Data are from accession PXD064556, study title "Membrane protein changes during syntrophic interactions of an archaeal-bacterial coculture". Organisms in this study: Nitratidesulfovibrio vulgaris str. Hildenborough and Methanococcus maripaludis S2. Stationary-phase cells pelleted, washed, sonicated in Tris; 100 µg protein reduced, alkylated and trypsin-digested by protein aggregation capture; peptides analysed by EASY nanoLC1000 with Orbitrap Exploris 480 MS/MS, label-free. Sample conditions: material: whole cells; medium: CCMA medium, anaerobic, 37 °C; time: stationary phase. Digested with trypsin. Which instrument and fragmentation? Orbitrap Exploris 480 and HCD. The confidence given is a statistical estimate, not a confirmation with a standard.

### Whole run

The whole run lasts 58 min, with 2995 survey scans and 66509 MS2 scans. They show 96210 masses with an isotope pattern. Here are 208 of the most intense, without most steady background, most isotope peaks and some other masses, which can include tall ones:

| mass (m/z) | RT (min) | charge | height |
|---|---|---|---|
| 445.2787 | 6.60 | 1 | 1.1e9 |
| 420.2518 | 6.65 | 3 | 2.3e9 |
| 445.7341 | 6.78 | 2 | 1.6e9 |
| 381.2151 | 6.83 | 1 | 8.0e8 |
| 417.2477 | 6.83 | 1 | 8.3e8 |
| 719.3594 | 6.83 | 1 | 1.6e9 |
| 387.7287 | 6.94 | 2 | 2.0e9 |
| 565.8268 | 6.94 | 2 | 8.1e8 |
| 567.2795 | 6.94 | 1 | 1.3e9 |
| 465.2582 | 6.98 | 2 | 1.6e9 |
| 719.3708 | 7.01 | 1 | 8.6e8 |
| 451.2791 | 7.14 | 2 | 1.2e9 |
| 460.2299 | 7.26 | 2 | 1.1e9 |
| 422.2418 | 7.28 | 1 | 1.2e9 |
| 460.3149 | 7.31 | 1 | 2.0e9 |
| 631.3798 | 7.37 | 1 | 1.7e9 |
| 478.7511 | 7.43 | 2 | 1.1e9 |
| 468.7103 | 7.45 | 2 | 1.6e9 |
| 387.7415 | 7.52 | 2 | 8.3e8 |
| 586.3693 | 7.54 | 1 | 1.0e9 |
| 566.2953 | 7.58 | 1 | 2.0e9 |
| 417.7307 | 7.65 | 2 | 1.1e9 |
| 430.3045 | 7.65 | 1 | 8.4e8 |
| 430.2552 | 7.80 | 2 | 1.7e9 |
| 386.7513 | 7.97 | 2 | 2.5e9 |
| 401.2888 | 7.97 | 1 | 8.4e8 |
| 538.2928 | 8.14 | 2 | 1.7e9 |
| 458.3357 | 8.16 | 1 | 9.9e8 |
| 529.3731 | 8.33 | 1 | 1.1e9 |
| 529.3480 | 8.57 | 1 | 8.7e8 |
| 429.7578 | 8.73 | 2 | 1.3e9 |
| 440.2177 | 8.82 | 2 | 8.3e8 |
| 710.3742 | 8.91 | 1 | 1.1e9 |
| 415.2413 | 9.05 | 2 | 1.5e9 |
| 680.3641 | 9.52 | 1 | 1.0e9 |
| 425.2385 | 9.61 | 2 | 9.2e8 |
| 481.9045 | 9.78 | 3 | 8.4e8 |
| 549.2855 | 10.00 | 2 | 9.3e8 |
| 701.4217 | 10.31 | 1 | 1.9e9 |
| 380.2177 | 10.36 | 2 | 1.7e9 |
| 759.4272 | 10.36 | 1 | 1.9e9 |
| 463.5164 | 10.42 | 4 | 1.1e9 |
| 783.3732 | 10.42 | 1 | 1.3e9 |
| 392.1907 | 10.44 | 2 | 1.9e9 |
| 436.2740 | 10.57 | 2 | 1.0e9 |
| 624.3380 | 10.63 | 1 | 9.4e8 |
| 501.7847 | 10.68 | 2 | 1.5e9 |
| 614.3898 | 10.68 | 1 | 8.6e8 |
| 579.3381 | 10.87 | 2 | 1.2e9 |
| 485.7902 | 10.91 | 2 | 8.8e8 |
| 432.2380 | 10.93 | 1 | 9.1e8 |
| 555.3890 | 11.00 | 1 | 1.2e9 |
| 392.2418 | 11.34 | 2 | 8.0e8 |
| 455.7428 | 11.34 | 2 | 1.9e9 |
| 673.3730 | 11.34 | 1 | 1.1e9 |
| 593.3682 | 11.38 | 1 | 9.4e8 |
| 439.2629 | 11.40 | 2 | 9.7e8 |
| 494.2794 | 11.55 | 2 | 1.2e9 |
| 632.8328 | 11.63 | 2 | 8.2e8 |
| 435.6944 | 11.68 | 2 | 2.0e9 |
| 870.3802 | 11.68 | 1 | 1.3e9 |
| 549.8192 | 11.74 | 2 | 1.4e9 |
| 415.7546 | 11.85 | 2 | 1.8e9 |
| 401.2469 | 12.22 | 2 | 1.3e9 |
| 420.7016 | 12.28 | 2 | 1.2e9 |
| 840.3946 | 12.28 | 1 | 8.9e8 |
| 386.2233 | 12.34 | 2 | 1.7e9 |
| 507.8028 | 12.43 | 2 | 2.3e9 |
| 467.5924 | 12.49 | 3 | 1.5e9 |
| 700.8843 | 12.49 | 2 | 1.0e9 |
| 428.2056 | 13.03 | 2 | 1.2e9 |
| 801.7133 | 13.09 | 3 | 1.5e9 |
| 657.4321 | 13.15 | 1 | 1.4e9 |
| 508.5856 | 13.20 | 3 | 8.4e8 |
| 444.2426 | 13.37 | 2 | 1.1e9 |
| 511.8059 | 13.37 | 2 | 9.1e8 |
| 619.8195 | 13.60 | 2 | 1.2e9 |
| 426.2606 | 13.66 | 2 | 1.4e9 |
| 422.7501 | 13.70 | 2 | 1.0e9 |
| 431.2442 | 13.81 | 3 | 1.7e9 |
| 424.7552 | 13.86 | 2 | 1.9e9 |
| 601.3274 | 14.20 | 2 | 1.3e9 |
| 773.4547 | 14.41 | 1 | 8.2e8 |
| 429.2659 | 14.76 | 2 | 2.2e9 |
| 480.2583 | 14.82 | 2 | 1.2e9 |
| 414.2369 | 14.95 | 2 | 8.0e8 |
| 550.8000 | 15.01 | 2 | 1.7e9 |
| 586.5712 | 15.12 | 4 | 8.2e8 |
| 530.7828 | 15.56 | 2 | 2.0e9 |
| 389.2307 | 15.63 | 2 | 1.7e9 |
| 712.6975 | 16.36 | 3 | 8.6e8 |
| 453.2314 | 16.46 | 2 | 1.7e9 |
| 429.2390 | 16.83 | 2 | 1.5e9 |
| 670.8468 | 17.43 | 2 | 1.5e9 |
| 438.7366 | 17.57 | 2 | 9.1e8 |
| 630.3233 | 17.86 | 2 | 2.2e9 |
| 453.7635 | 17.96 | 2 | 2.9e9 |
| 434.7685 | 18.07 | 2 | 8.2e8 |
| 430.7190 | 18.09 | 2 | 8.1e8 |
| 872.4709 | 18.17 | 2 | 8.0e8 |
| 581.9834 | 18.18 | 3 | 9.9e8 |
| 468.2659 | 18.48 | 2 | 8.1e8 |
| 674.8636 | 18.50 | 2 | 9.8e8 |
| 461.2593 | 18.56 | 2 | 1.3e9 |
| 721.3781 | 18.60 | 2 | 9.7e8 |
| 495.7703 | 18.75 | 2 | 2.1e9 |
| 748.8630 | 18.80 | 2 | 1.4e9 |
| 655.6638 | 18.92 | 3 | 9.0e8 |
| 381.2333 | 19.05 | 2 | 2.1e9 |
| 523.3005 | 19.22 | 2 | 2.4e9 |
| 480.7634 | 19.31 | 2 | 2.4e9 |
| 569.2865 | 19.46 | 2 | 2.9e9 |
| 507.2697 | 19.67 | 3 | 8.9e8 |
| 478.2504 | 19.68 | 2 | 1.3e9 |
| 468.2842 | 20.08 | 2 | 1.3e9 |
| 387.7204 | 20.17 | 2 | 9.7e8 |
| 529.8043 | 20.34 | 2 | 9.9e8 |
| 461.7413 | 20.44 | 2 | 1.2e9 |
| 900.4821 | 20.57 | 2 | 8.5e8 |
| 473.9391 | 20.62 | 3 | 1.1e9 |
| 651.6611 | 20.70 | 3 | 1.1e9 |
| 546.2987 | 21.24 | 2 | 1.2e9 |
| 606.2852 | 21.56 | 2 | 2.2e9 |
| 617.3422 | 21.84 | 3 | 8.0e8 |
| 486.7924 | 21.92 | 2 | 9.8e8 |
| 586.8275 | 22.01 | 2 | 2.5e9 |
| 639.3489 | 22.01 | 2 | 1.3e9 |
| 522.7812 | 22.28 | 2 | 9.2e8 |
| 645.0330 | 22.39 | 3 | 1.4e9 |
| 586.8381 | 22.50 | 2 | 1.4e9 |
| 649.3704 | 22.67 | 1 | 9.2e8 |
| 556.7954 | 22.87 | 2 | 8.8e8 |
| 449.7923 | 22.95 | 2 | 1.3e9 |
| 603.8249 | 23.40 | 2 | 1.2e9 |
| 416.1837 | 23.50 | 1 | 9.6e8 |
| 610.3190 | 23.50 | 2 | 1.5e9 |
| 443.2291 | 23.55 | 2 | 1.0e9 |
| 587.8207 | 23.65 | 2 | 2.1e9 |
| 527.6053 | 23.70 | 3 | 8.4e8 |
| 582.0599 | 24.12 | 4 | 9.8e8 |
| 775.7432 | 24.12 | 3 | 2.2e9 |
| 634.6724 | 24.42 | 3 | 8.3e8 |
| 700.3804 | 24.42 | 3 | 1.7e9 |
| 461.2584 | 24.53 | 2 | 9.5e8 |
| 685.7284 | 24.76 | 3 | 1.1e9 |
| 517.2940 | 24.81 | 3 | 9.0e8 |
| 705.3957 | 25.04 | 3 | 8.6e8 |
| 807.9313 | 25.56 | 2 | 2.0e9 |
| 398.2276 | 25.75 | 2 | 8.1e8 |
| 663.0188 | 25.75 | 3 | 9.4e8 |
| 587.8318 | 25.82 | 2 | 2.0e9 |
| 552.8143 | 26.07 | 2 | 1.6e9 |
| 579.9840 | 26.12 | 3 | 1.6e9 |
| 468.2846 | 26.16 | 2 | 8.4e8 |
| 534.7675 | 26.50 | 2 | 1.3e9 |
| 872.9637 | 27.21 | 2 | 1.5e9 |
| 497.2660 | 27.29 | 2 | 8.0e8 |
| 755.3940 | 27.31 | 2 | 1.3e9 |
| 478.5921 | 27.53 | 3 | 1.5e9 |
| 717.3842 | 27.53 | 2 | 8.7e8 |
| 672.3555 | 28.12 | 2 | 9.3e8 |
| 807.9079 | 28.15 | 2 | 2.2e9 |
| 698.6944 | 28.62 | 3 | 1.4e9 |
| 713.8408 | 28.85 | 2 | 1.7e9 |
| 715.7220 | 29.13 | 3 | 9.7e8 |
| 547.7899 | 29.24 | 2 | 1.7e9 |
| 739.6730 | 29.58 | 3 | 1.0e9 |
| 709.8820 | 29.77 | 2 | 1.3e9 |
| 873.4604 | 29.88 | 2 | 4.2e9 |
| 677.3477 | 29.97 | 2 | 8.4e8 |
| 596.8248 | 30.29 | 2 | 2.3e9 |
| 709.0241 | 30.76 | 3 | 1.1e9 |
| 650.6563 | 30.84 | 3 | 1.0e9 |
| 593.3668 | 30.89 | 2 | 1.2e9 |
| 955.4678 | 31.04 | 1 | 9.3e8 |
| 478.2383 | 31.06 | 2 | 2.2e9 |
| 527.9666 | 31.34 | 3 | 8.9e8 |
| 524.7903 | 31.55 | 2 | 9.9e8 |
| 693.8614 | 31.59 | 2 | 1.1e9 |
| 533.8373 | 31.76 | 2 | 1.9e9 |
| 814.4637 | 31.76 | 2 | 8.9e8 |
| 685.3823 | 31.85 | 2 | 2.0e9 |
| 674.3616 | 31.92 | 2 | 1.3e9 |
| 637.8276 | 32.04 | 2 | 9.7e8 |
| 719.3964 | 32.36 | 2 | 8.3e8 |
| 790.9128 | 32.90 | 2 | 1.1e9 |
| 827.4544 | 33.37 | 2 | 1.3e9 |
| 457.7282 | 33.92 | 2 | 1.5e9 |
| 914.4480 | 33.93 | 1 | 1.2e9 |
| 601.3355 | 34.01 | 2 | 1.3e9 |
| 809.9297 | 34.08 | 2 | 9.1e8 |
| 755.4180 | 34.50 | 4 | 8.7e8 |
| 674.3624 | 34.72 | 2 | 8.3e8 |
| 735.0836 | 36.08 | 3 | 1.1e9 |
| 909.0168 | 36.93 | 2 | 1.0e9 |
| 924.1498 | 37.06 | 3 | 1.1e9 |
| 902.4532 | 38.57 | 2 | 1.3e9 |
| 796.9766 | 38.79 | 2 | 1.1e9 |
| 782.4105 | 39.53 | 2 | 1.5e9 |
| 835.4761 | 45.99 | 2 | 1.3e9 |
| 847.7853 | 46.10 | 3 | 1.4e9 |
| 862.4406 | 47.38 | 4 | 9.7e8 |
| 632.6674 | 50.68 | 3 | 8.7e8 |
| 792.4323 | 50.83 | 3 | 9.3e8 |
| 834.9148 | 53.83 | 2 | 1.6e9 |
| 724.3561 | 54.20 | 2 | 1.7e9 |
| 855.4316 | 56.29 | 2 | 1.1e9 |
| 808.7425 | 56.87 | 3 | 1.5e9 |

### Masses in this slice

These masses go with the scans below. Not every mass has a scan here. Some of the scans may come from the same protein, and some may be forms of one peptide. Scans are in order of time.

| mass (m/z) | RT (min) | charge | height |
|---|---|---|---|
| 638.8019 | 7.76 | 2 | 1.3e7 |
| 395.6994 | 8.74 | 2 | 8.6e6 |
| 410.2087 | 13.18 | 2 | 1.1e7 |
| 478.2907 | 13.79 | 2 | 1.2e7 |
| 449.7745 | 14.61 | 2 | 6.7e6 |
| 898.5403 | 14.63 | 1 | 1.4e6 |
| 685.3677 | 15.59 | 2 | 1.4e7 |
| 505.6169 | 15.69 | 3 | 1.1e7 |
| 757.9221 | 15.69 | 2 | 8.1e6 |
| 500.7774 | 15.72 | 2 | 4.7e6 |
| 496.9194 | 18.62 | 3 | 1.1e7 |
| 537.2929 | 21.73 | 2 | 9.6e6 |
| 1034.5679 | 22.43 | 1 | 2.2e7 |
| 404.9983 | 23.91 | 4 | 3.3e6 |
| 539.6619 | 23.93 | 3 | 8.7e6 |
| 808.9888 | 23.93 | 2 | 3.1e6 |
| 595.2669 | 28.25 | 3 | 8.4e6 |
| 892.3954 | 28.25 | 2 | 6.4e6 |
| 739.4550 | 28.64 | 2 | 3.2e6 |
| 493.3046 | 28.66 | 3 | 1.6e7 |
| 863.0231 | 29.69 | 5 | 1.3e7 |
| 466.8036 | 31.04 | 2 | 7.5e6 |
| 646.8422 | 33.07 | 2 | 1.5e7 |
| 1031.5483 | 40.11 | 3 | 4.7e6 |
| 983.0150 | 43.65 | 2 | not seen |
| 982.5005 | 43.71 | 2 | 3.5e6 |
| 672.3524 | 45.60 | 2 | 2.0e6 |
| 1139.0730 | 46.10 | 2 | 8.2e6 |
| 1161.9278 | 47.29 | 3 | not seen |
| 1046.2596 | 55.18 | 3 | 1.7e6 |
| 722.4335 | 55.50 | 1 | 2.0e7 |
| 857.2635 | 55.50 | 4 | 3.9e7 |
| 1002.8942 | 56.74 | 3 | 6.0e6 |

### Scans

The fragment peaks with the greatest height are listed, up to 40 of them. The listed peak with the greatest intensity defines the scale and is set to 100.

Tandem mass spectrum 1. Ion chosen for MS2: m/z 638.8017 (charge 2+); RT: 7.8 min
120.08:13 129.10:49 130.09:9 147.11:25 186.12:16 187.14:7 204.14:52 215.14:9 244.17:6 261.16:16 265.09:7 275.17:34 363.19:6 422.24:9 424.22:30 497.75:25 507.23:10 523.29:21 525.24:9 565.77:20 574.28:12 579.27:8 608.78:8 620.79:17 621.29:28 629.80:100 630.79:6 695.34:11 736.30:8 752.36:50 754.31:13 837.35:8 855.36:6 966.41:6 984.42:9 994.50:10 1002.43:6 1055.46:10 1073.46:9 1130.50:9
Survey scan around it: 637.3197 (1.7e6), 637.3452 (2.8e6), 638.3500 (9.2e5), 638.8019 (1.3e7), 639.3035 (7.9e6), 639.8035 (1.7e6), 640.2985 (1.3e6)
Annotation: no assignments
Suggested sequence: unassigned

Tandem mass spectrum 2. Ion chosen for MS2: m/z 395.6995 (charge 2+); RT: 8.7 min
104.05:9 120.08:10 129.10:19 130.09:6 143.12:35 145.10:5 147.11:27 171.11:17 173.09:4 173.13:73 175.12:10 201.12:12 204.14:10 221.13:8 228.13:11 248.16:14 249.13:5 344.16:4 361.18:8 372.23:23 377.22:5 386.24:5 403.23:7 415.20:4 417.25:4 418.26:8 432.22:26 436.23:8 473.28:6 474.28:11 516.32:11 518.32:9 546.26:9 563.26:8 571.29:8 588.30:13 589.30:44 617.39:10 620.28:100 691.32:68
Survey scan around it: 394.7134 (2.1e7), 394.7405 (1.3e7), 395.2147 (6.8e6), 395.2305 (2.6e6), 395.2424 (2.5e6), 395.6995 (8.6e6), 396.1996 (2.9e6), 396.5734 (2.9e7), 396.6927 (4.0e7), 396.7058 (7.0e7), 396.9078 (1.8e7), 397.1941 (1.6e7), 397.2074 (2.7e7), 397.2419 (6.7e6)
Annotation: M immonium 104.05, a2+ 143.12, b2+ 171.11, y1+ 175.12, b3+ 228.13, y3-NH3+ 344.16, y3+ 361.18, y4-NH3+ 415.20, y4+ 432.22, y5+ 563.26, y6+ 620.28, y7+ 691.32
Suggested sequence: VAGMAGER [secure]

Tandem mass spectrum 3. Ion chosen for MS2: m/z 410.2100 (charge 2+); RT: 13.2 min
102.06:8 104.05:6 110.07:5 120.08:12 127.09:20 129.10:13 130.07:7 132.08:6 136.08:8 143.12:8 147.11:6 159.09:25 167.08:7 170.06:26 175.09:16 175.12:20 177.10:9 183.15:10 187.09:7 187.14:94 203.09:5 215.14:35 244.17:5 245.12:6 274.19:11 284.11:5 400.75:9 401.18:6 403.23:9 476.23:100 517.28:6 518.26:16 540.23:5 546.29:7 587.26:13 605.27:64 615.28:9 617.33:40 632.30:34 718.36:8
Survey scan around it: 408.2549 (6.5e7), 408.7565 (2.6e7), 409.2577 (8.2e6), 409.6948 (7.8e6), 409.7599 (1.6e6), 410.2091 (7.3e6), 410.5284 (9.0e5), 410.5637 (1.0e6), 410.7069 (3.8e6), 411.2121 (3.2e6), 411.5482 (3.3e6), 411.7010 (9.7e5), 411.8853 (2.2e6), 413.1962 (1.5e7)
Annotation: E immonium 102.06, M immonium 104.05, a2+ 175.09, y1+ 175.12, b2+ 203.09, y4+ 546.29, y5+ 617.33
Suggested sequence: AMAELER [probable]

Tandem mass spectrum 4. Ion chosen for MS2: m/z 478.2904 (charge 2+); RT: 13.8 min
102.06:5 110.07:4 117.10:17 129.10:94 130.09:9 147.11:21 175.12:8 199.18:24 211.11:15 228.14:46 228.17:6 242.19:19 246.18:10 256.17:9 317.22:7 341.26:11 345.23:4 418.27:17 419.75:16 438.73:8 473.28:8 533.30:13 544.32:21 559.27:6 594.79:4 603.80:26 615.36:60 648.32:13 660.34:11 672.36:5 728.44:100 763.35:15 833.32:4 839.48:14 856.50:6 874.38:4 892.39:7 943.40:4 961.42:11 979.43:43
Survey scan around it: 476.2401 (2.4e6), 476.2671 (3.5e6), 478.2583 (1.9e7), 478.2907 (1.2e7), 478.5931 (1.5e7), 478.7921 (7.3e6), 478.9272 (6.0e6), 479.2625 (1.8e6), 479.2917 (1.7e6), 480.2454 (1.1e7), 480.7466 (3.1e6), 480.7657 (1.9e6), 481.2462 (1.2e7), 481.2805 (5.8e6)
Annotation: y1+ 175.12, b2-NH3+ 211.11, b2+ 228.14, int(IAA) 256.17, y3+ 345.23, y4+ 473.28, y5+ 544.32, y6+ 615.36, y7+ 728.44, y8-NH3+ 839.48, y8+ 856.50
Suggested sequence: VQIAAQAVR [secure]
Probably co-isolated: ILKVSEDDDTAVK, 3+, precursor 478.26. Ions: y1+ 147.11, y2+ 246.18, y3+ 317.22, y4+ 418.27, y5+ 533.30, y6+ 648.32, y7+ 763.35, y8+ 892.39, y9+ 979.43

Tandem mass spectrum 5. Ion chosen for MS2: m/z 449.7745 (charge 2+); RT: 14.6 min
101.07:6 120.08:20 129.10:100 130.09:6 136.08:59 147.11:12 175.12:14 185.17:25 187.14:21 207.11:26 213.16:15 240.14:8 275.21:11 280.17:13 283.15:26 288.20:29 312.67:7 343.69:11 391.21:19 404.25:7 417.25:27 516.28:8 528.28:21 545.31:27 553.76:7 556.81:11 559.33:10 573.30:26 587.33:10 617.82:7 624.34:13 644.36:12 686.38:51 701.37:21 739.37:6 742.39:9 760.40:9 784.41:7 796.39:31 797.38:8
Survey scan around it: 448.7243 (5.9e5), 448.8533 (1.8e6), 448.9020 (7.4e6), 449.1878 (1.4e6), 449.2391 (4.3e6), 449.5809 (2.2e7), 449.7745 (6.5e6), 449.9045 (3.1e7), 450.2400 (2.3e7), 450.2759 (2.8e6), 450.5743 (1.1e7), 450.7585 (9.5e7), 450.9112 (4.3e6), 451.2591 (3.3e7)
Annotation: y1-H2O+ 129.10, y1-NH3+ 130.09, y1+ 147.11, a2+ 185.17, b2+ 213.16, y6+ 516.28, y7+ 573.30, y8+ 686.38
Suggested sequence: VLIGPSGAGK [probable]

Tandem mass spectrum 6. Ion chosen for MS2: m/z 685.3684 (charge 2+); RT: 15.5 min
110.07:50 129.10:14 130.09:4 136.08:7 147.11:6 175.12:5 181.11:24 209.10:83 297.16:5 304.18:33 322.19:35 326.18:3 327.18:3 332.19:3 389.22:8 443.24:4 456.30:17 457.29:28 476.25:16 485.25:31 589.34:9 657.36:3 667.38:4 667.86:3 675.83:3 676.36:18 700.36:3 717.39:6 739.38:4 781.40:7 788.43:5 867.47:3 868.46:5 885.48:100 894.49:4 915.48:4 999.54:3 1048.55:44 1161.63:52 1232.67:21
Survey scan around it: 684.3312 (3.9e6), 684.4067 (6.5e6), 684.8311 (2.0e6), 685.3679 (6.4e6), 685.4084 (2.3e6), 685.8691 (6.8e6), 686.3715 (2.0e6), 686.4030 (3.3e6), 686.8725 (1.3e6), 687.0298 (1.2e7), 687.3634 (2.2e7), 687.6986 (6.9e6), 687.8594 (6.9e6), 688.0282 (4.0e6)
Annotation: H immonium 110.07, y1-H2O+ 129.10, y1-NH3+ 130.09, Y immonium 136.08, y1+ 147.11, a2+ 181.11, b2+ 209.10, int(PAQ) 297.16, b3-H2O+ 304.18, b3+ 322.19, y3+ 332.19, y4+ 389.22, y9++ 443.24, y5+ 476.25, b4+ 485.25, y6+ 589.34, precursor-H2O++ 676.36, y7-NH3+ 700.36, y7+ 717.39, b7+ 781.40, y8+ 788.43, y9-H2O+ 867.47, y9-NH3+ 868.46, y9+ 885.48, b8+ 894.49, y10+ 1048.55, y11+ 1161.63, y12+ 1232.67
Suggested sequence: HALYPAQLSGGQK [secure]

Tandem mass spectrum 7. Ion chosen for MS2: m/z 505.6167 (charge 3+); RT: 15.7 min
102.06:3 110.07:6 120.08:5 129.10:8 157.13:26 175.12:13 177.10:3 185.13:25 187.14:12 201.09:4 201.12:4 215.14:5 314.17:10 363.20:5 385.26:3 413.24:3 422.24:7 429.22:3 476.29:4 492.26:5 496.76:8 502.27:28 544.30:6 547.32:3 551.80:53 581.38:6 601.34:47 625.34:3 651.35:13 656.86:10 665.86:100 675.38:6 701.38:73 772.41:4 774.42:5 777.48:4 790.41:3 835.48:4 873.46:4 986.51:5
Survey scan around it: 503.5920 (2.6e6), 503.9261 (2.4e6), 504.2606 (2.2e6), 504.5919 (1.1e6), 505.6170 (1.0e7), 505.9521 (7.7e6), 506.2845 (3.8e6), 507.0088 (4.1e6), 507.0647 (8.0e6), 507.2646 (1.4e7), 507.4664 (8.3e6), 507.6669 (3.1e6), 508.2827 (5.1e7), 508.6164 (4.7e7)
Annotation: E immonium 102.06, a2+ 157.13, y1+ 175.12, b2+ 185.13, int(AE) 201.09, int(LS) 201.12, b3+ 314.17, y3+ 363.20, b4+ 413.24, y4+ 476.29, y9++ 502.27, y5+ 547.32, y10++ 551.80, y11++ 601.34, y12-H2O++ 656.86, y12++ 665.86, y6+ 675.38, y13++ 701.38, y7+ 790.41, y9-NH3+ 986.51
Suggested sequence: LAEVVGRDQALSTR [secure]

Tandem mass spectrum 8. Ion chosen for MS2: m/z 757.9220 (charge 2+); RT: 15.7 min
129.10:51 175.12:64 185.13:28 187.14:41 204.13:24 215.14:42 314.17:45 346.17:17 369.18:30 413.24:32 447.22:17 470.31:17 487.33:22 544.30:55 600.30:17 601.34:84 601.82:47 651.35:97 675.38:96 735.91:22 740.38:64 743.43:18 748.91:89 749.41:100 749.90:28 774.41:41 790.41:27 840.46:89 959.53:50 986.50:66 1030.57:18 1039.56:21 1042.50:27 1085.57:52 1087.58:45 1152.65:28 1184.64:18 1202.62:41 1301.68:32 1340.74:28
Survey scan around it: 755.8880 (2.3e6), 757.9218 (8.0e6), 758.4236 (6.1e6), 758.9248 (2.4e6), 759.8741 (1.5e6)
Same neutral mass as scan 7, at another charge and at about the same time. The peaks in common include scan 7's b2+, b3+, b4+, y1+, y6+, y7+ and y11++.
Annotation: y1+ 175.12, b2+ 185.13, b3+ 314.17, y3-NH3+ 346.17, b4+ 413.24, y11++ 601.34, y6+ 675.38, precursor-H2O++ 748.91, precursor-NH3++ 749.41, y7+ 790.41, b8+ 840.46, y9-NH3+ 986.50, b10+ 1039.56, y10-NH3+ 1085.57, b11+ 1152.65, y11-NH3+ 1184.64
Suggested sequence: LAEVVGRDQALSTR [secure]

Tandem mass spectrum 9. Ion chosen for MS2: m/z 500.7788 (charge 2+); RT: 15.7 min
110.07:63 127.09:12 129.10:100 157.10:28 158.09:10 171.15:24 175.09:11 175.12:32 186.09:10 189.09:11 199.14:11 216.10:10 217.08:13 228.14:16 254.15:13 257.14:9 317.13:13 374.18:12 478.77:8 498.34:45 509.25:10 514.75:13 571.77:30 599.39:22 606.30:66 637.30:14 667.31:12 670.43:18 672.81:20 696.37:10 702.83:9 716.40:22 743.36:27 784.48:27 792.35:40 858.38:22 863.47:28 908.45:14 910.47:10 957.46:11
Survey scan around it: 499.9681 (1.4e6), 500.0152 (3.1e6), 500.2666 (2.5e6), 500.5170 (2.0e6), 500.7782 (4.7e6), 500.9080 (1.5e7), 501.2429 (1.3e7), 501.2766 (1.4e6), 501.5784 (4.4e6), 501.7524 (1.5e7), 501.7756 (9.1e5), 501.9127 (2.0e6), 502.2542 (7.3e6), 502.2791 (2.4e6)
Annotation: y1-NH3+ 158.09, y1+ 175.12, a2+ 189.09, b2+ 217.08, y4+ 498.34, y5+ 599.39, y6+ 670.43, y7+ 784.48
Suggested sequence: TDNATPILR [secure]
Probably co-isolated: GVAMNAVDHPYGGGR, 3+, precursor 500.91. Ions: b2+ 157.10, b3+ 228.14, y5+ 509.25, y6+ 606.30, y7+ 743.36, y8+ 858.38, y9+ 957.46

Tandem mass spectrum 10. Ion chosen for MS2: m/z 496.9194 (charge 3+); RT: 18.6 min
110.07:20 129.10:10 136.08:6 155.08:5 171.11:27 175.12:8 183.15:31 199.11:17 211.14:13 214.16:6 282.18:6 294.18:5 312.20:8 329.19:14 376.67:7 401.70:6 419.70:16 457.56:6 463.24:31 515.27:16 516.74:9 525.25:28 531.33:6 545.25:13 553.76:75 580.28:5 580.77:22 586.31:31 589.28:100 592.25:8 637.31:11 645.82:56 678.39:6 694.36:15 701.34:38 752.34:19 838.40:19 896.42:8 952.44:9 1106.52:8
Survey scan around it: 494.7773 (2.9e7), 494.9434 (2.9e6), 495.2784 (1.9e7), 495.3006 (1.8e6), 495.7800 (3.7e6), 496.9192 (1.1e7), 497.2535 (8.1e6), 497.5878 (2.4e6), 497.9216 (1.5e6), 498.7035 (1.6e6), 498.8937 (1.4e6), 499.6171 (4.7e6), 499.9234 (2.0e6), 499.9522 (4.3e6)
Annotation: H immonium 110.07, int(GP) 155.08, a2+ 171.11, y1+ 175.12, int(PL-CO) 183.15, b2+ 199.11, int(PL) 211.14, int(PLA) 282.18, b3-H2O+ 294.18, y3+ 329.19, y7++ 419.70, y13+++ 463.24, y4+ 515.27, y9-NH3++ 516.74, y9++ 525.25, y10-NH3++ 545.25, y10++ 553.76, y11-H2O++ 580.28, y5+ 586.31, y11++ 589.28, y12-NH3++ 637.31, y12++ 645.82, y13++ 694.36, y6+ 701.34, y7+ 838.40, y8+ 952.44, y10+ 1106.52
Suggested sequence: TPLAGPNHDAWGPR [secure]

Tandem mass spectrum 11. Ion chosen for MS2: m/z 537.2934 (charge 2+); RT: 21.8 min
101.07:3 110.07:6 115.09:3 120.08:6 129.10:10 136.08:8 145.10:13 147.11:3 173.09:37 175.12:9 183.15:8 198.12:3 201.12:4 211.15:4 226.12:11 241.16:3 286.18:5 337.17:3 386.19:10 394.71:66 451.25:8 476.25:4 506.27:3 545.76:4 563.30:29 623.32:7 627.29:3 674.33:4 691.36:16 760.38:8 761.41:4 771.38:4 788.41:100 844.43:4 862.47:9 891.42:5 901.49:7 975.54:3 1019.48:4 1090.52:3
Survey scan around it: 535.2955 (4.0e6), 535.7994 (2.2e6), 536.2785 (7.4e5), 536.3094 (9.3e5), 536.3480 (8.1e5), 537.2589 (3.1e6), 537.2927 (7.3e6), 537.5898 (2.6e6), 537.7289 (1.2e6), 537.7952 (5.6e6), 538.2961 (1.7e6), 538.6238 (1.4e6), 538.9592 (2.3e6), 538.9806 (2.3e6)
Annotation: Q immonium 101.07, F immonium 120.08, a2+ 145.10, b2+ 173.09, y1+ 175.12, int(LP-CO) 183.15, int(PQ-CO) 198.12, int(LP) 211.15, int(PQ) 226.12, b3+ 286.18, y6-H2O++ 337.17, y7-NH3++ 386.19, y7++ 394.71, y8++ 451.25, y4+ 506.27, y5+ 563.30, y6-NH3+ 674.33, y6+ 691.36, y7-NH3+ 771.38, y7+ 788.41, y8+ 901.49
Suggested sequence: TALPQGFSPR [secure]

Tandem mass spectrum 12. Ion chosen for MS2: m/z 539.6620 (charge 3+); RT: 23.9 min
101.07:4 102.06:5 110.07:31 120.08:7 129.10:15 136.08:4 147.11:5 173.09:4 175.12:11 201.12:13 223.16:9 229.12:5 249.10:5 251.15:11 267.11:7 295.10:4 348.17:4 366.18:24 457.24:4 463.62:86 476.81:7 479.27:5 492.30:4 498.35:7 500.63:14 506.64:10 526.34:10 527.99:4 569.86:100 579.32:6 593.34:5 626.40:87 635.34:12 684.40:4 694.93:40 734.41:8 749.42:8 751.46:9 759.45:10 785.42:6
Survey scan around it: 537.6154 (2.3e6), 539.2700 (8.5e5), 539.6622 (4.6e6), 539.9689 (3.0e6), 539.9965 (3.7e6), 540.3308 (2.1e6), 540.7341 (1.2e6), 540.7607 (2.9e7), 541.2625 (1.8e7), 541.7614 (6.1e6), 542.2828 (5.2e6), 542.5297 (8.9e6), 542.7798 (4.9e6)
Annotation: E immonium 102.06, H immonium 110.07, y1+ 175.12, a2+ 201.12, int(HL-CO) 223.16, b2+ 229.12, int(EH-H2O) 249.10, int(HL) 251.15, int(EH) 267.11, b3-H2O+ 348.17, b3+ 366.18, y13+++ 463.62, y9++ 476.81, b4+ 479.27, y4+ 498.35, y14+++ 506.64, y10++ 526.34, y11++ 569.86, y12++ 626.40, y13++ 694.93, y7-NH3+ 751.46, y14++ 759.45
Suggested sequence: VEHLSVALGGRPILR [secure]

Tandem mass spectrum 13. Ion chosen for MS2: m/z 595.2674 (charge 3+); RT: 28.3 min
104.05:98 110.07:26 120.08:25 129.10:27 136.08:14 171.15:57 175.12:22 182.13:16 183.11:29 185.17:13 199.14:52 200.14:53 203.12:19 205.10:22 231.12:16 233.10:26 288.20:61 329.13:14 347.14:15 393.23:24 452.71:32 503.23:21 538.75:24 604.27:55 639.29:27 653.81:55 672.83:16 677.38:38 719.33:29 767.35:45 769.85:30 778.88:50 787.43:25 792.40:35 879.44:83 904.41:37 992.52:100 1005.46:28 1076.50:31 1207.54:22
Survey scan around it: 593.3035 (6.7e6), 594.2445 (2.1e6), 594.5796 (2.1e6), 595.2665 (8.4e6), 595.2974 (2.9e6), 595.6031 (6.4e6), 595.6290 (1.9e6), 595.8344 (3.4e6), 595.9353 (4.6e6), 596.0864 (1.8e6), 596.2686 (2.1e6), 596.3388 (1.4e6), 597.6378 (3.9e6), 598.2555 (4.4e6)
Annotation: M immonium 104.05, H immonium 110.07, F immonium 120.08, y1+ 175.12, int(MV-CO) 203.12, int(MT-CO) 205.10, int(MV) 231.12, int(MT) 233.10, b4-H2O+ 329.13, b4+ 347.14, y3+ 393.23, y7++ 452.71, y8++ 503.23, y9++ 538.75, y10++ 604.27, y5+ 639.29, y11++ 653.81, y12++ 719.33, y6+ 767.35, y13++ 769.85, y7+ 904.41, y8+ 1005.46, y9+ 1076.50, y10+ 1207.54
Suggested sequence: GGMTMVMATHQMDFAR [secure]

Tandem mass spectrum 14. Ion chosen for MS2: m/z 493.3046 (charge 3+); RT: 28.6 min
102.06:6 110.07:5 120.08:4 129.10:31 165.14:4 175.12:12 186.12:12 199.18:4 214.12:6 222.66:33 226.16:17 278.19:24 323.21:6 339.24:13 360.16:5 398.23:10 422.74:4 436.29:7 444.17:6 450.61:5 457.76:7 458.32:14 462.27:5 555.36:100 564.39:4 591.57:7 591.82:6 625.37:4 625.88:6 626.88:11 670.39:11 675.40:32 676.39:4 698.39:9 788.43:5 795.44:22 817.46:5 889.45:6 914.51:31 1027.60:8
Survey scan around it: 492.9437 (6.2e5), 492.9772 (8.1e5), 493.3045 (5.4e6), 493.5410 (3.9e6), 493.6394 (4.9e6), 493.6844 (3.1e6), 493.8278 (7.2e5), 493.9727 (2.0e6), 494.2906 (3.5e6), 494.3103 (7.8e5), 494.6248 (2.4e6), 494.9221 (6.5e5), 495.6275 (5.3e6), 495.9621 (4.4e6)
Annotation: F immonium 120.08, y1+ 175.12, b2+ 226.16, y5++ 278.19, b3+ 323.21, int(PKL) 339.24, int(PFD) 360.16, int(PPKL) 436.29, y12+++ 450.61, y8++ 457.76, y4+ 458.32, b8++ 462.27, y5+ 555.36, b5+ 564.39, y11++ 626.88, y6+ 670.39, y12++ 675.40, int(PKLPFD) 698.39, y7+ 817.46, y8+ 914.51, y9+ 1027.60
Suggested sequence: KPPKLPFDPGLLR [secure]

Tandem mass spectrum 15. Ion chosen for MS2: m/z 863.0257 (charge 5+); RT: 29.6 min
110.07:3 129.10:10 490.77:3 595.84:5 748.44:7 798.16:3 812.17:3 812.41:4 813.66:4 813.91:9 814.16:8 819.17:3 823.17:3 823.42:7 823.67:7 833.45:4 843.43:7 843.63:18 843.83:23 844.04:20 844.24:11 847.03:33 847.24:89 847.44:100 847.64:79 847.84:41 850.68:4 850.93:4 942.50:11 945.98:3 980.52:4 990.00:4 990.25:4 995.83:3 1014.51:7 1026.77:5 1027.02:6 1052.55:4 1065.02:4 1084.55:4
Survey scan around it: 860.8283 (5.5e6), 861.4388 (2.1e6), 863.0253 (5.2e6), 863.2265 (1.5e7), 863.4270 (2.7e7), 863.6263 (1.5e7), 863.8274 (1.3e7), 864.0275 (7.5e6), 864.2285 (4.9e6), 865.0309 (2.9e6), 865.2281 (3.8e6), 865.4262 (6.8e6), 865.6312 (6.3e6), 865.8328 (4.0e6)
Annotation: no assignments
Suggested sequence: unassigned

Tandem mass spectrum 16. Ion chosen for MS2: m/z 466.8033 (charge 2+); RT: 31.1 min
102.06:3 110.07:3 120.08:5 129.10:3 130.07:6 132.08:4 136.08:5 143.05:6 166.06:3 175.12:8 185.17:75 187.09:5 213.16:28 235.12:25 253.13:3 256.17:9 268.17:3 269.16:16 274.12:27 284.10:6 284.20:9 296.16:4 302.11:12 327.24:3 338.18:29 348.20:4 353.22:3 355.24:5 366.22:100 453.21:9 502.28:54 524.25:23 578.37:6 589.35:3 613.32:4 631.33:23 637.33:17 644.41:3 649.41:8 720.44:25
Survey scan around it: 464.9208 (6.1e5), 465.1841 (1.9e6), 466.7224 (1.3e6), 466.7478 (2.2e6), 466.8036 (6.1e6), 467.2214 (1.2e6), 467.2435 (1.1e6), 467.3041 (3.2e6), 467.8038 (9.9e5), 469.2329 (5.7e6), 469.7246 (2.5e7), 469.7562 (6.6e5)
Annotation: H immonium 110.07, a2+ 185.17, b2+ 213.16, int(PH) 235.12, int(AAI) 256.17, y2+ 269.16, b3+ 284.20, a4+ 327.24, y3-H2O+ 348.20, b4+ 355.24, y3+ 366.22, y5+ 578.37, y6+ 649.41, y7+ 720.44
Suggested sequence: LVAAIVPHI [secure]

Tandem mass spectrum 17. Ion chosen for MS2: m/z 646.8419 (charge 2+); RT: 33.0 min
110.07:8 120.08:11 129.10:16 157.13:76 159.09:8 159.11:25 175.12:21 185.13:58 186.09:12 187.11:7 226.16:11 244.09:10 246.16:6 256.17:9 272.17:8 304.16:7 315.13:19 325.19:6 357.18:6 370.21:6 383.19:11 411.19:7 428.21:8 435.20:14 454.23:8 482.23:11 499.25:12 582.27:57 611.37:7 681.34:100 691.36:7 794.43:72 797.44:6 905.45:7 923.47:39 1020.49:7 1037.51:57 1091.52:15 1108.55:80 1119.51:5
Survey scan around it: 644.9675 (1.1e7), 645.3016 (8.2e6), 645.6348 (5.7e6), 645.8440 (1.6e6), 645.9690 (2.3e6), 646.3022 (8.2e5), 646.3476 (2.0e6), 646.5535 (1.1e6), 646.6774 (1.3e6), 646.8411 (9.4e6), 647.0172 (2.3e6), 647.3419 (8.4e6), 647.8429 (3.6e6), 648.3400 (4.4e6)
Annotation: F immonium 120.08, a2+ 157.13, y1+ 175.12, b2+ 185.13, int(AN) 186.09, int(NE) 244.09, b3+ 256.17, y2+ 304.16, int(ANE) 315.13, int(NEI) 357.18, b4+ 370.21, int(LANE) 428.21, y3+ 435.20, b5-NH3+ 482.23, b5+ 499.25, y4+ 582.27, y5+ 681.34, y6+ 794.43, y7-H2O+ 905.45, y7+ 923.47, y8-NH3+ 1020.49, y8+ 1037.51, y9-NH3+ 1091.52, y9+ 1108.55
Suggested sequence: ALANEIVFMER [secure]

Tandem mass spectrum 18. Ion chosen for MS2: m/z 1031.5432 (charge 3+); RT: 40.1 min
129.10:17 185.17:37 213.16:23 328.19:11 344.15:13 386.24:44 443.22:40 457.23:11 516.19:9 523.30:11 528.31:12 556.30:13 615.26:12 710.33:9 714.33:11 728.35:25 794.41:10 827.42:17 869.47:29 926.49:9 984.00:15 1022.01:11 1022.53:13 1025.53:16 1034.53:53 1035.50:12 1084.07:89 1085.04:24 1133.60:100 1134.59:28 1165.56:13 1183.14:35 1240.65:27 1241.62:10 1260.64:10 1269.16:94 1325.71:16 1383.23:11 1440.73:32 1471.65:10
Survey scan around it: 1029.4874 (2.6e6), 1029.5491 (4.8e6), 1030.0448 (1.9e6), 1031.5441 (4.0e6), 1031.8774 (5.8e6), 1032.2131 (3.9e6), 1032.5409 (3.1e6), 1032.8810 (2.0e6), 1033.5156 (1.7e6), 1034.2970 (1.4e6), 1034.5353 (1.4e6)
Annotation: no assignments
Suggested sequence: no reliable match

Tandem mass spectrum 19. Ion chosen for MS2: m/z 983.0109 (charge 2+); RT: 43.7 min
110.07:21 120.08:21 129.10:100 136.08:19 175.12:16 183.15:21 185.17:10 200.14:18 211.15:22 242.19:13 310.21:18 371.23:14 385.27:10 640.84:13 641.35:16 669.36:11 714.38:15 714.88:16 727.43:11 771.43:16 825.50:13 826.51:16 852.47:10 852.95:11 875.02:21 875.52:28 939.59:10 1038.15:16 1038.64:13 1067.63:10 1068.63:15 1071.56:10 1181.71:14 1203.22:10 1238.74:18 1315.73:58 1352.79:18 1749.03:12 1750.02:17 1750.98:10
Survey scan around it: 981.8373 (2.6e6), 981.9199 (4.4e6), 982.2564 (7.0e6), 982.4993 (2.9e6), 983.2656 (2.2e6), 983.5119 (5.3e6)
Annotation: F immonium 120.08, Y immonium 136.08, y1+ 175.12, y12+ 1315.73
Suggested sequence: FPDMSAPYAPGLVQLAMR at M+1 [uncertain]

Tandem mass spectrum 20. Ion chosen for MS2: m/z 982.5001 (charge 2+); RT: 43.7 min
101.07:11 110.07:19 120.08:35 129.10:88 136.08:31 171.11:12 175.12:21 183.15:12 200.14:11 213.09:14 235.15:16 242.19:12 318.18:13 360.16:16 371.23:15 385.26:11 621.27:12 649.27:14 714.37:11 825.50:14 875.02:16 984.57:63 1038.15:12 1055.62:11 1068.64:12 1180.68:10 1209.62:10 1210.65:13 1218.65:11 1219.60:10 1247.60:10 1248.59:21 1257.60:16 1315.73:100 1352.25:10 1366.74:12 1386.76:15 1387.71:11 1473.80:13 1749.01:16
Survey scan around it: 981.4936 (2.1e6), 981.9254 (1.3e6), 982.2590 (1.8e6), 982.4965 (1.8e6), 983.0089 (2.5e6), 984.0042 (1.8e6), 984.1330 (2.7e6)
Annotation: Q immonium 101.07, F immonium 120.08, Y immonium 136.08, int(GL) 171.11, y1+ 175.12, int(PD) 213.09, b3+ 360.16, a6+ 621.27, b6+ 649.27, y9+ 984.57, y10+ 1055.62, b12+ 1247.60, y12+ 1315.73, y13+ 1386.76, y14+ 1473.80
Suggested sequence: FPDMSAPYAPGLVQLAMR [secure]

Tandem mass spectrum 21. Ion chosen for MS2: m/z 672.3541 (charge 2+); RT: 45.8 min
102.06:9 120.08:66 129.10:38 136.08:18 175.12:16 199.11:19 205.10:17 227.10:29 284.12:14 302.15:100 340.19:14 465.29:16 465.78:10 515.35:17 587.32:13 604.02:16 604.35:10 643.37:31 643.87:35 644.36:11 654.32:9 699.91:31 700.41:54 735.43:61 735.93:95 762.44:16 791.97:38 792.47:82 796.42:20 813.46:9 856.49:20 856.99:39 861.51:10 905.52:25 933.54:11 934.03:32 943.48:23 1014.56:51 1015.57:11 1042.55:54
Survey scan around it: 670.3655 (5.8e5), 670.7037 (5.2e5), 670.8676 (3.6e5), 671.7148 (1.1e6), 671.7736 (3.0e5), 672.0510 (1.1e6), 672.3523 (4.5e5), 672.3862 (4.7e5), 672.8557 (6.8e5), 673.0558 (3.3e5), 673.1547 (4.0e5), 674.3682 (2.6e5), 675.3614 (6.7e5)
Annotation: F immonium 120.08, y1+ 205.10, y2+ 302.15, b6+ 796.42, b7+ 943.48, a8+ 1014.56, b8+ 1042.55
Suggested sequence: WRLPQDFVPW [favoured]

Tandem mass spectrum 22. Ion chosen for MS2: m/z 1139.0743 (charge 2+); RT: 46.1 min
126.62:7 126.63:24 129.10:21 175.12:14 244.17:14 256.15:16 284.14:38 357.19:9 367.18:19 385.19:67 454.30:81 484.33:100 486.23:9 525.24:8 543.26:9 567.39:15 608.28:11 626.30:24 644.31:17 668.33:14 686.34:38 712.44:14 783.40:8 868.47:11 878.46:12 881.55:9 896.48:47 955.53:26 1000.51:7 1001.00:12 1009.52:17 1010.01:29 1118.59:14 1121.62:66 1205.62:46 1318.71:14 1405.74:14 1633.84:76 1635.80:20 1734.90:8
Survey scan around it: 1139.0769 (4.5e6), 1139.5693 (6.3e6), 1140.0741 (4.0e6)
Annotation: no assignments
Suggested sequence: not identified

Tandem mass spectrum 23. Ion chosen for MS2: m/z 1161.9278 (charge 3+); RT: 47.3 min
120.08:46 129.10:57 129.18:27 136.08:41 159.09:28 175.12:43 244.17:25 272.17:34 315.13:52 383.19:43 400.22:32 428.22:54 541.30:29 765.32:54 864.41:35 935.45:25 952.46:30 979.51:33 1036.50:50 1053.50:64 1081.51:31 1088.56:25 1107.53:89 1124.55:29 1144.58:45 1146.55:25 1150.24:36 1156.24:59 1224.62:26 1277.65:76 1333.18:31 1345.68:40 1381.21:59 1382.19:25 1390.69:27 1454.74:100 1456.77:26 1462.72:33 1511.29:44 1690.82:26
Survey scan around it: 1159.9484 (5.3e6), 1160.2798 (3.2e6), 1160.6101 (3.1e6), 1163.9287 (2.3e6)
Annotation: no assignments
Suggested sequence: no reliable match

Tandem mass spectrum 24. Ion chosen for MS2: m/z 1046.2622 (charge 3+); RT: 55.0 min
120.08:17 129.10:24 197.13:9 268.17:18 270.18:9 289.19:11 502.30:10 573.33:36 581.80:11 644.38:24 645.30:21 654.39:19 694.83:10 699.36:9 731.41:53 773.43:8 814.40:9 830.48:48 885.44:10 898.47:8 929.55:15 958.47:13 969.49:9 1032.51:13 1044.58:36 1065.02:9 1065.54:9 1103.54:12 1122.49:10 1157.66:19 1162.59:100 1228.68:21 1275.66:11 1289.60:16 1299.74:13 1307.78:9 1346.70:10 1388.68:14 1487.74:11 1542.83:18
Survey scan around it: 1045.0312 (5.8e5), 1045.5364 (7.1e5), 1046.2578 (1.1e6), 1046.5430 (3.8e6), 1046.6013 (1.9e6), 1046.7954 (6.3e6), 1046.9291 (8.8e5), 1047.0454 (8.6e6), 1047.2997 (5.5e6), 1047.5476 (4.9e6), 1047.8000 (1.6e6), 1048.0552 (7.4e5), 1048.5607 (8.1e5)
Annotation: F immonium 120.08, a2+ 129.10, int(PVA) 268.17, b3+ 270.18, y10++ 581.80, y7+ 773.43, y8-NH3+ 885.44, y9+ 1065.54, y10+ 1162.59, y11+ 1275.66, b15+ 1307.78, y12+ 1346.70, y14+ 1542.83
Suggested sequence: VGIVLGTGLGALANAVTSPVAIPYESLPGFPR [probable]

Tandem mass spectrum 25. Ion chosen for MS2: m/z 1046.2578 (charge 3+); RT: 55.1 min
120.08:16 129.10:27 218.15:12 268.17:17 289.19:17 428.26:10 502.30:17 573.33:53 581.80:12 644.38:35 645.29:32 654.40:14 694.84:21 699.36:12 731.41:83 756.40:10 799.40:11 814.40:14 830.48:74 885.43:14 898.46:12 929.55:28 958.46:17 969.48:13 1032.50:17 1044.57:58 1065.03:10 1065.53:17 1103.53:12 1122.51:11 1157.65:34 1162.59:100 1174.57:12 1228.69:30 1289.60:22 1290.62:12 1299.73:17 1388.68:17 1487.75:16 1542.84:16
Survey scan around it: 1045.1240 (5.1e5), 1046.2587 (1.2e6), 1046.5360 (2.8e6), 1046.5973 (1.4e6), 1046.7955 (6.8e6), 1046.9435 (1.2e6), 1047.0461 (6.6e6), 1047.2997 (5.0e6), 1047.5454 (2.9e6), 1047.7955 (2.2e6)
The same precursor as scan 24 and at about the same time. Recurring here: that scan's y9+, y10+, y10++ and y14+.
Annotation: F immonium 120.08, a2+ 129.10, int(PVA) 268.17, y10++ 581.80, y7-NH3+ 756.40, y8-NH3+ 885.43, y9+ 1065.53, y10+ 1162.59, y14+ 1542.84
Suggested sequence: VGIVLGTGLGALANAVTSPVAIPYESLPGFPR [uncertain]

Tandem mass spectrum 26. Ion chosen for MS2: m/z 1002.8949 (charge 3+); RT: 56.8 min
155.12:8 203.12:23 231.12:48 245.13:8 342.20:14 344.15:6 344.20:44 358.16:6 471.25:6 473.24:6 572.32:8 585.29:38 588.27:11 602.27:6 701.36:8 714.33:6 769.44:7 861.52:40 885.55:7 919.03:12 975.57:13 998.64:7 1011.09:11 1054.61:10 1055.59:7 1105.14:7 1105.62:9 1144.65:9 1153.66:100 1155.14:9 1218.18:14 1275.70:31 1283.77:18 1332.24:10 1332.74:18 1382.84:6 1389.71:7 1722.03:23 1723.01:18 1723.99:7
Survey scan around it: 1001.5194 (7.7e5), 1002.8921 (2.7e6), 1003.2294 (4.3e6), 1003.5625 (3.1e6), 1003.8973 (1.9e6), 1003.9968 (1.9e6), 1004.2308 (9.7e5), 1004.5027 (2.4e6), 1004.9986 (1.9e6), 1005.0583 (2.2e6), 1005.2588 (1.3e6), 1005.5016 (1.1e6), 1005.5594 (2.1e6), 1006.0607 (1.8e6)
Annotation: a2+ 203.12, b2+ 231.12, int(LLD) 342.20, b3+ 344.20, int(LDE) 358.16, int(LLDE) 471.25, int(MLLD) 473.24, b5+ 572.32, int(PTSALD) 585.29, b6+ 701.36, y16++ 861.52, y8+ 885.55, y17++ 919.03, y18++ 975.57, y9+ 998.64, y19++ 1011.09, y20++ 1054.61, y21++ 1105.14, y22-H2O++ 1144.65, y22++ 1153.66, y23++ 1218.18, y24++ 1275.70, y12+ 1283.77, y25++ 1332.24, y25++ isotope 1332.74, y13+ 1382.84, y16+ 1722.03
Suggested sequence: VMLLDEPTSALDPELVGEVLAVIRDLAK [secure]

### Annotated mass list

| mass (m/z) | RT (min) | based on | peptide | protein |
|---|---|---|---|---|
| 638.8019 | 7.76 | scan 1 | no label | - |
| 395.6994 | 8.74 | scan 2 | VAGMAGER | deoD |
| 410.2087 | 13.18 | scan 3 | AMAELER | Amino acid ABC transporter, ATP-binding protein (Q72F27) |
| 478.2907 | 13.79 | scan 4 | VQIAAQAVR | deoD |
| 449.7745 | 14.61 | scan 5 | VLIGPSGAGK | Amino acid ABC transporter, ATP-binding protein (Q72F27) |
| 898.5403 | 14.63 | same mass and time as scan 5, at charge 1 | VLIGPSGAGK | Amino acid ABC transporter, ATP-binding protein (Q72F27) |
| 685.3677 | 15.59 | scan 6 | HALYPAQLSGGQK | Amino acid ABC transporter, ATP-binding protein (Q72F27) |
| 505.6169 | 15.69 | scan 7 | LAEVVGRDQALSTR | HD domain protein (Q72DM6) |
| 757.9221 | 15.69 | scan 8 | LAEVVGRDQALSTR | HD domain protein (Q72DM6) |
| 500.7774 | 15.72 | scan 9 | TDNATPILR | Amino acid ABC transporter, ATP-binding protein (Q72F27) |
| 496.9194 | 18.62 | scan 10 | TPLAGPNHDAWGPR | deoD |
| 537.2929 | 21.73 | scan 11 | TALPQGFSPR | deoD |
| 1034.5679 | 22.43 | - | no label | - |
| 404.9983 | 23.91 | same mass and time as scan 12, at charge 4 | VEHLSVALGGRPILR | Amino acid ABC transporter, ATP-binding protein (Q72F27) |
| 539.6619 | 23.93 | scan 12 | VEHLSVALGGRPILR | Amino acid ABC transporter, ATP-binding protein (Q72F27) |
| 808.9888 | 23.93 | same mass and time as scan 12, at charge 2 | VEHLSVALGGRPILR | Amino acid ABC transporter, ATP-binding protein (Q72F27) |
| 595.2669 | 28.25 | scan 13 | GGMTMVMATHQMDFAR | Amino acid ABC transporter, ATP-binding protein (Q72F27) |
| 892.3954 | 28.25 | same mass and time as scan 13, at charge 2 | GGMTMVMATHQMDFAR | Amino acid ABC transporter, ATP-binding protein (Q72F27) |
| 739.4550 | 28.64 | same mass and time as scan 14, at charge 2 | KPPKLPFDPGLLR | HD domain protein (Q72DM6) |
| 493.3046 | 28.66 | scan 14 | KPPKLPFDPGLLR | HD domain protein (Q72DM6) |
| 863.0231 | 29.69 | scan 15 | no label | - |
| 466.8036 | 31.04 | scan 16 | LVAAIVPHI | deoD |
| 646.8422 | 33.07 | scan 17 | ALANEIVFMER | Amino acid ABC transporter, ATP-binding protein (Q72F27) |
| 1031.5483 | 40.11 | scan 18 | no label | - |
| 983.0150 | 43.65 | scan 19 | FPDMSAPYAPGLVQLAMR at M+1 (uncertain) | deoD, if the peptide is right |
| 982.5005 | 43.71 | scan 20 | FPDMSAPYAPGLVQLAMR | deoD |
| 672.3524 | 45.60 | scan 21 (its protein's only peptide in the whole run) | WRLPQDFVPW (uncertain) | aat, if the peptide is right (rests on one peptide) |
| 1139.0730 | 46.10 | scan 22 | no label | - |
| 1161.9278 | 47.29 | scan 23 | no label | - |
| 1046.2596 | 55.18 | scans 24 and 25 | VGIVLGTGLGALANAVTSPVAIPYESLPGFPR | deoD |
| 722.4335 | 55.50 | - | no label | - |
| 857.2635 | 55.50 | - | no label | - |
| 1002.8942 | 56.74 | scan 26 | VMLLDEPTSALDPELVGEVLAVIRDLAK | Amino acid ABC transporter, ATP-binding protein (Q72F27) |

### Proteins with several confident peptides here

- Scans 2, 4, 10, 11, 16, 20 and 24: 7 peptides of Purine nucleoside phosphorylase (deoD, Q729W7, Nitratidesulfovibrio vulgaris). These scans cover residues 7-57, 141-172, 255-262 and 266-274 of its 274 residues. Scans 19 and 25 may belong here too.
- Scans 3, 5, 6, 9, 12, 13, 17 and 26: 8 peptides of Amino acid ABC transporter, ATP-binding protein (DVU_0388, Q72F27, Nitratidesulfovibrio vulgaris). These scans cover residues 2-25, 38-47, 125-131, 138-150 and 165-219 of its 255 residues.
- Scans 7, 8 and 14: 2 peptides of HD domain protein (DVU_0903, Q72DM6, Nitratidesulfovibrio vulgaris). These scans cover residues 14-26 and 43-56 of its 285 residues.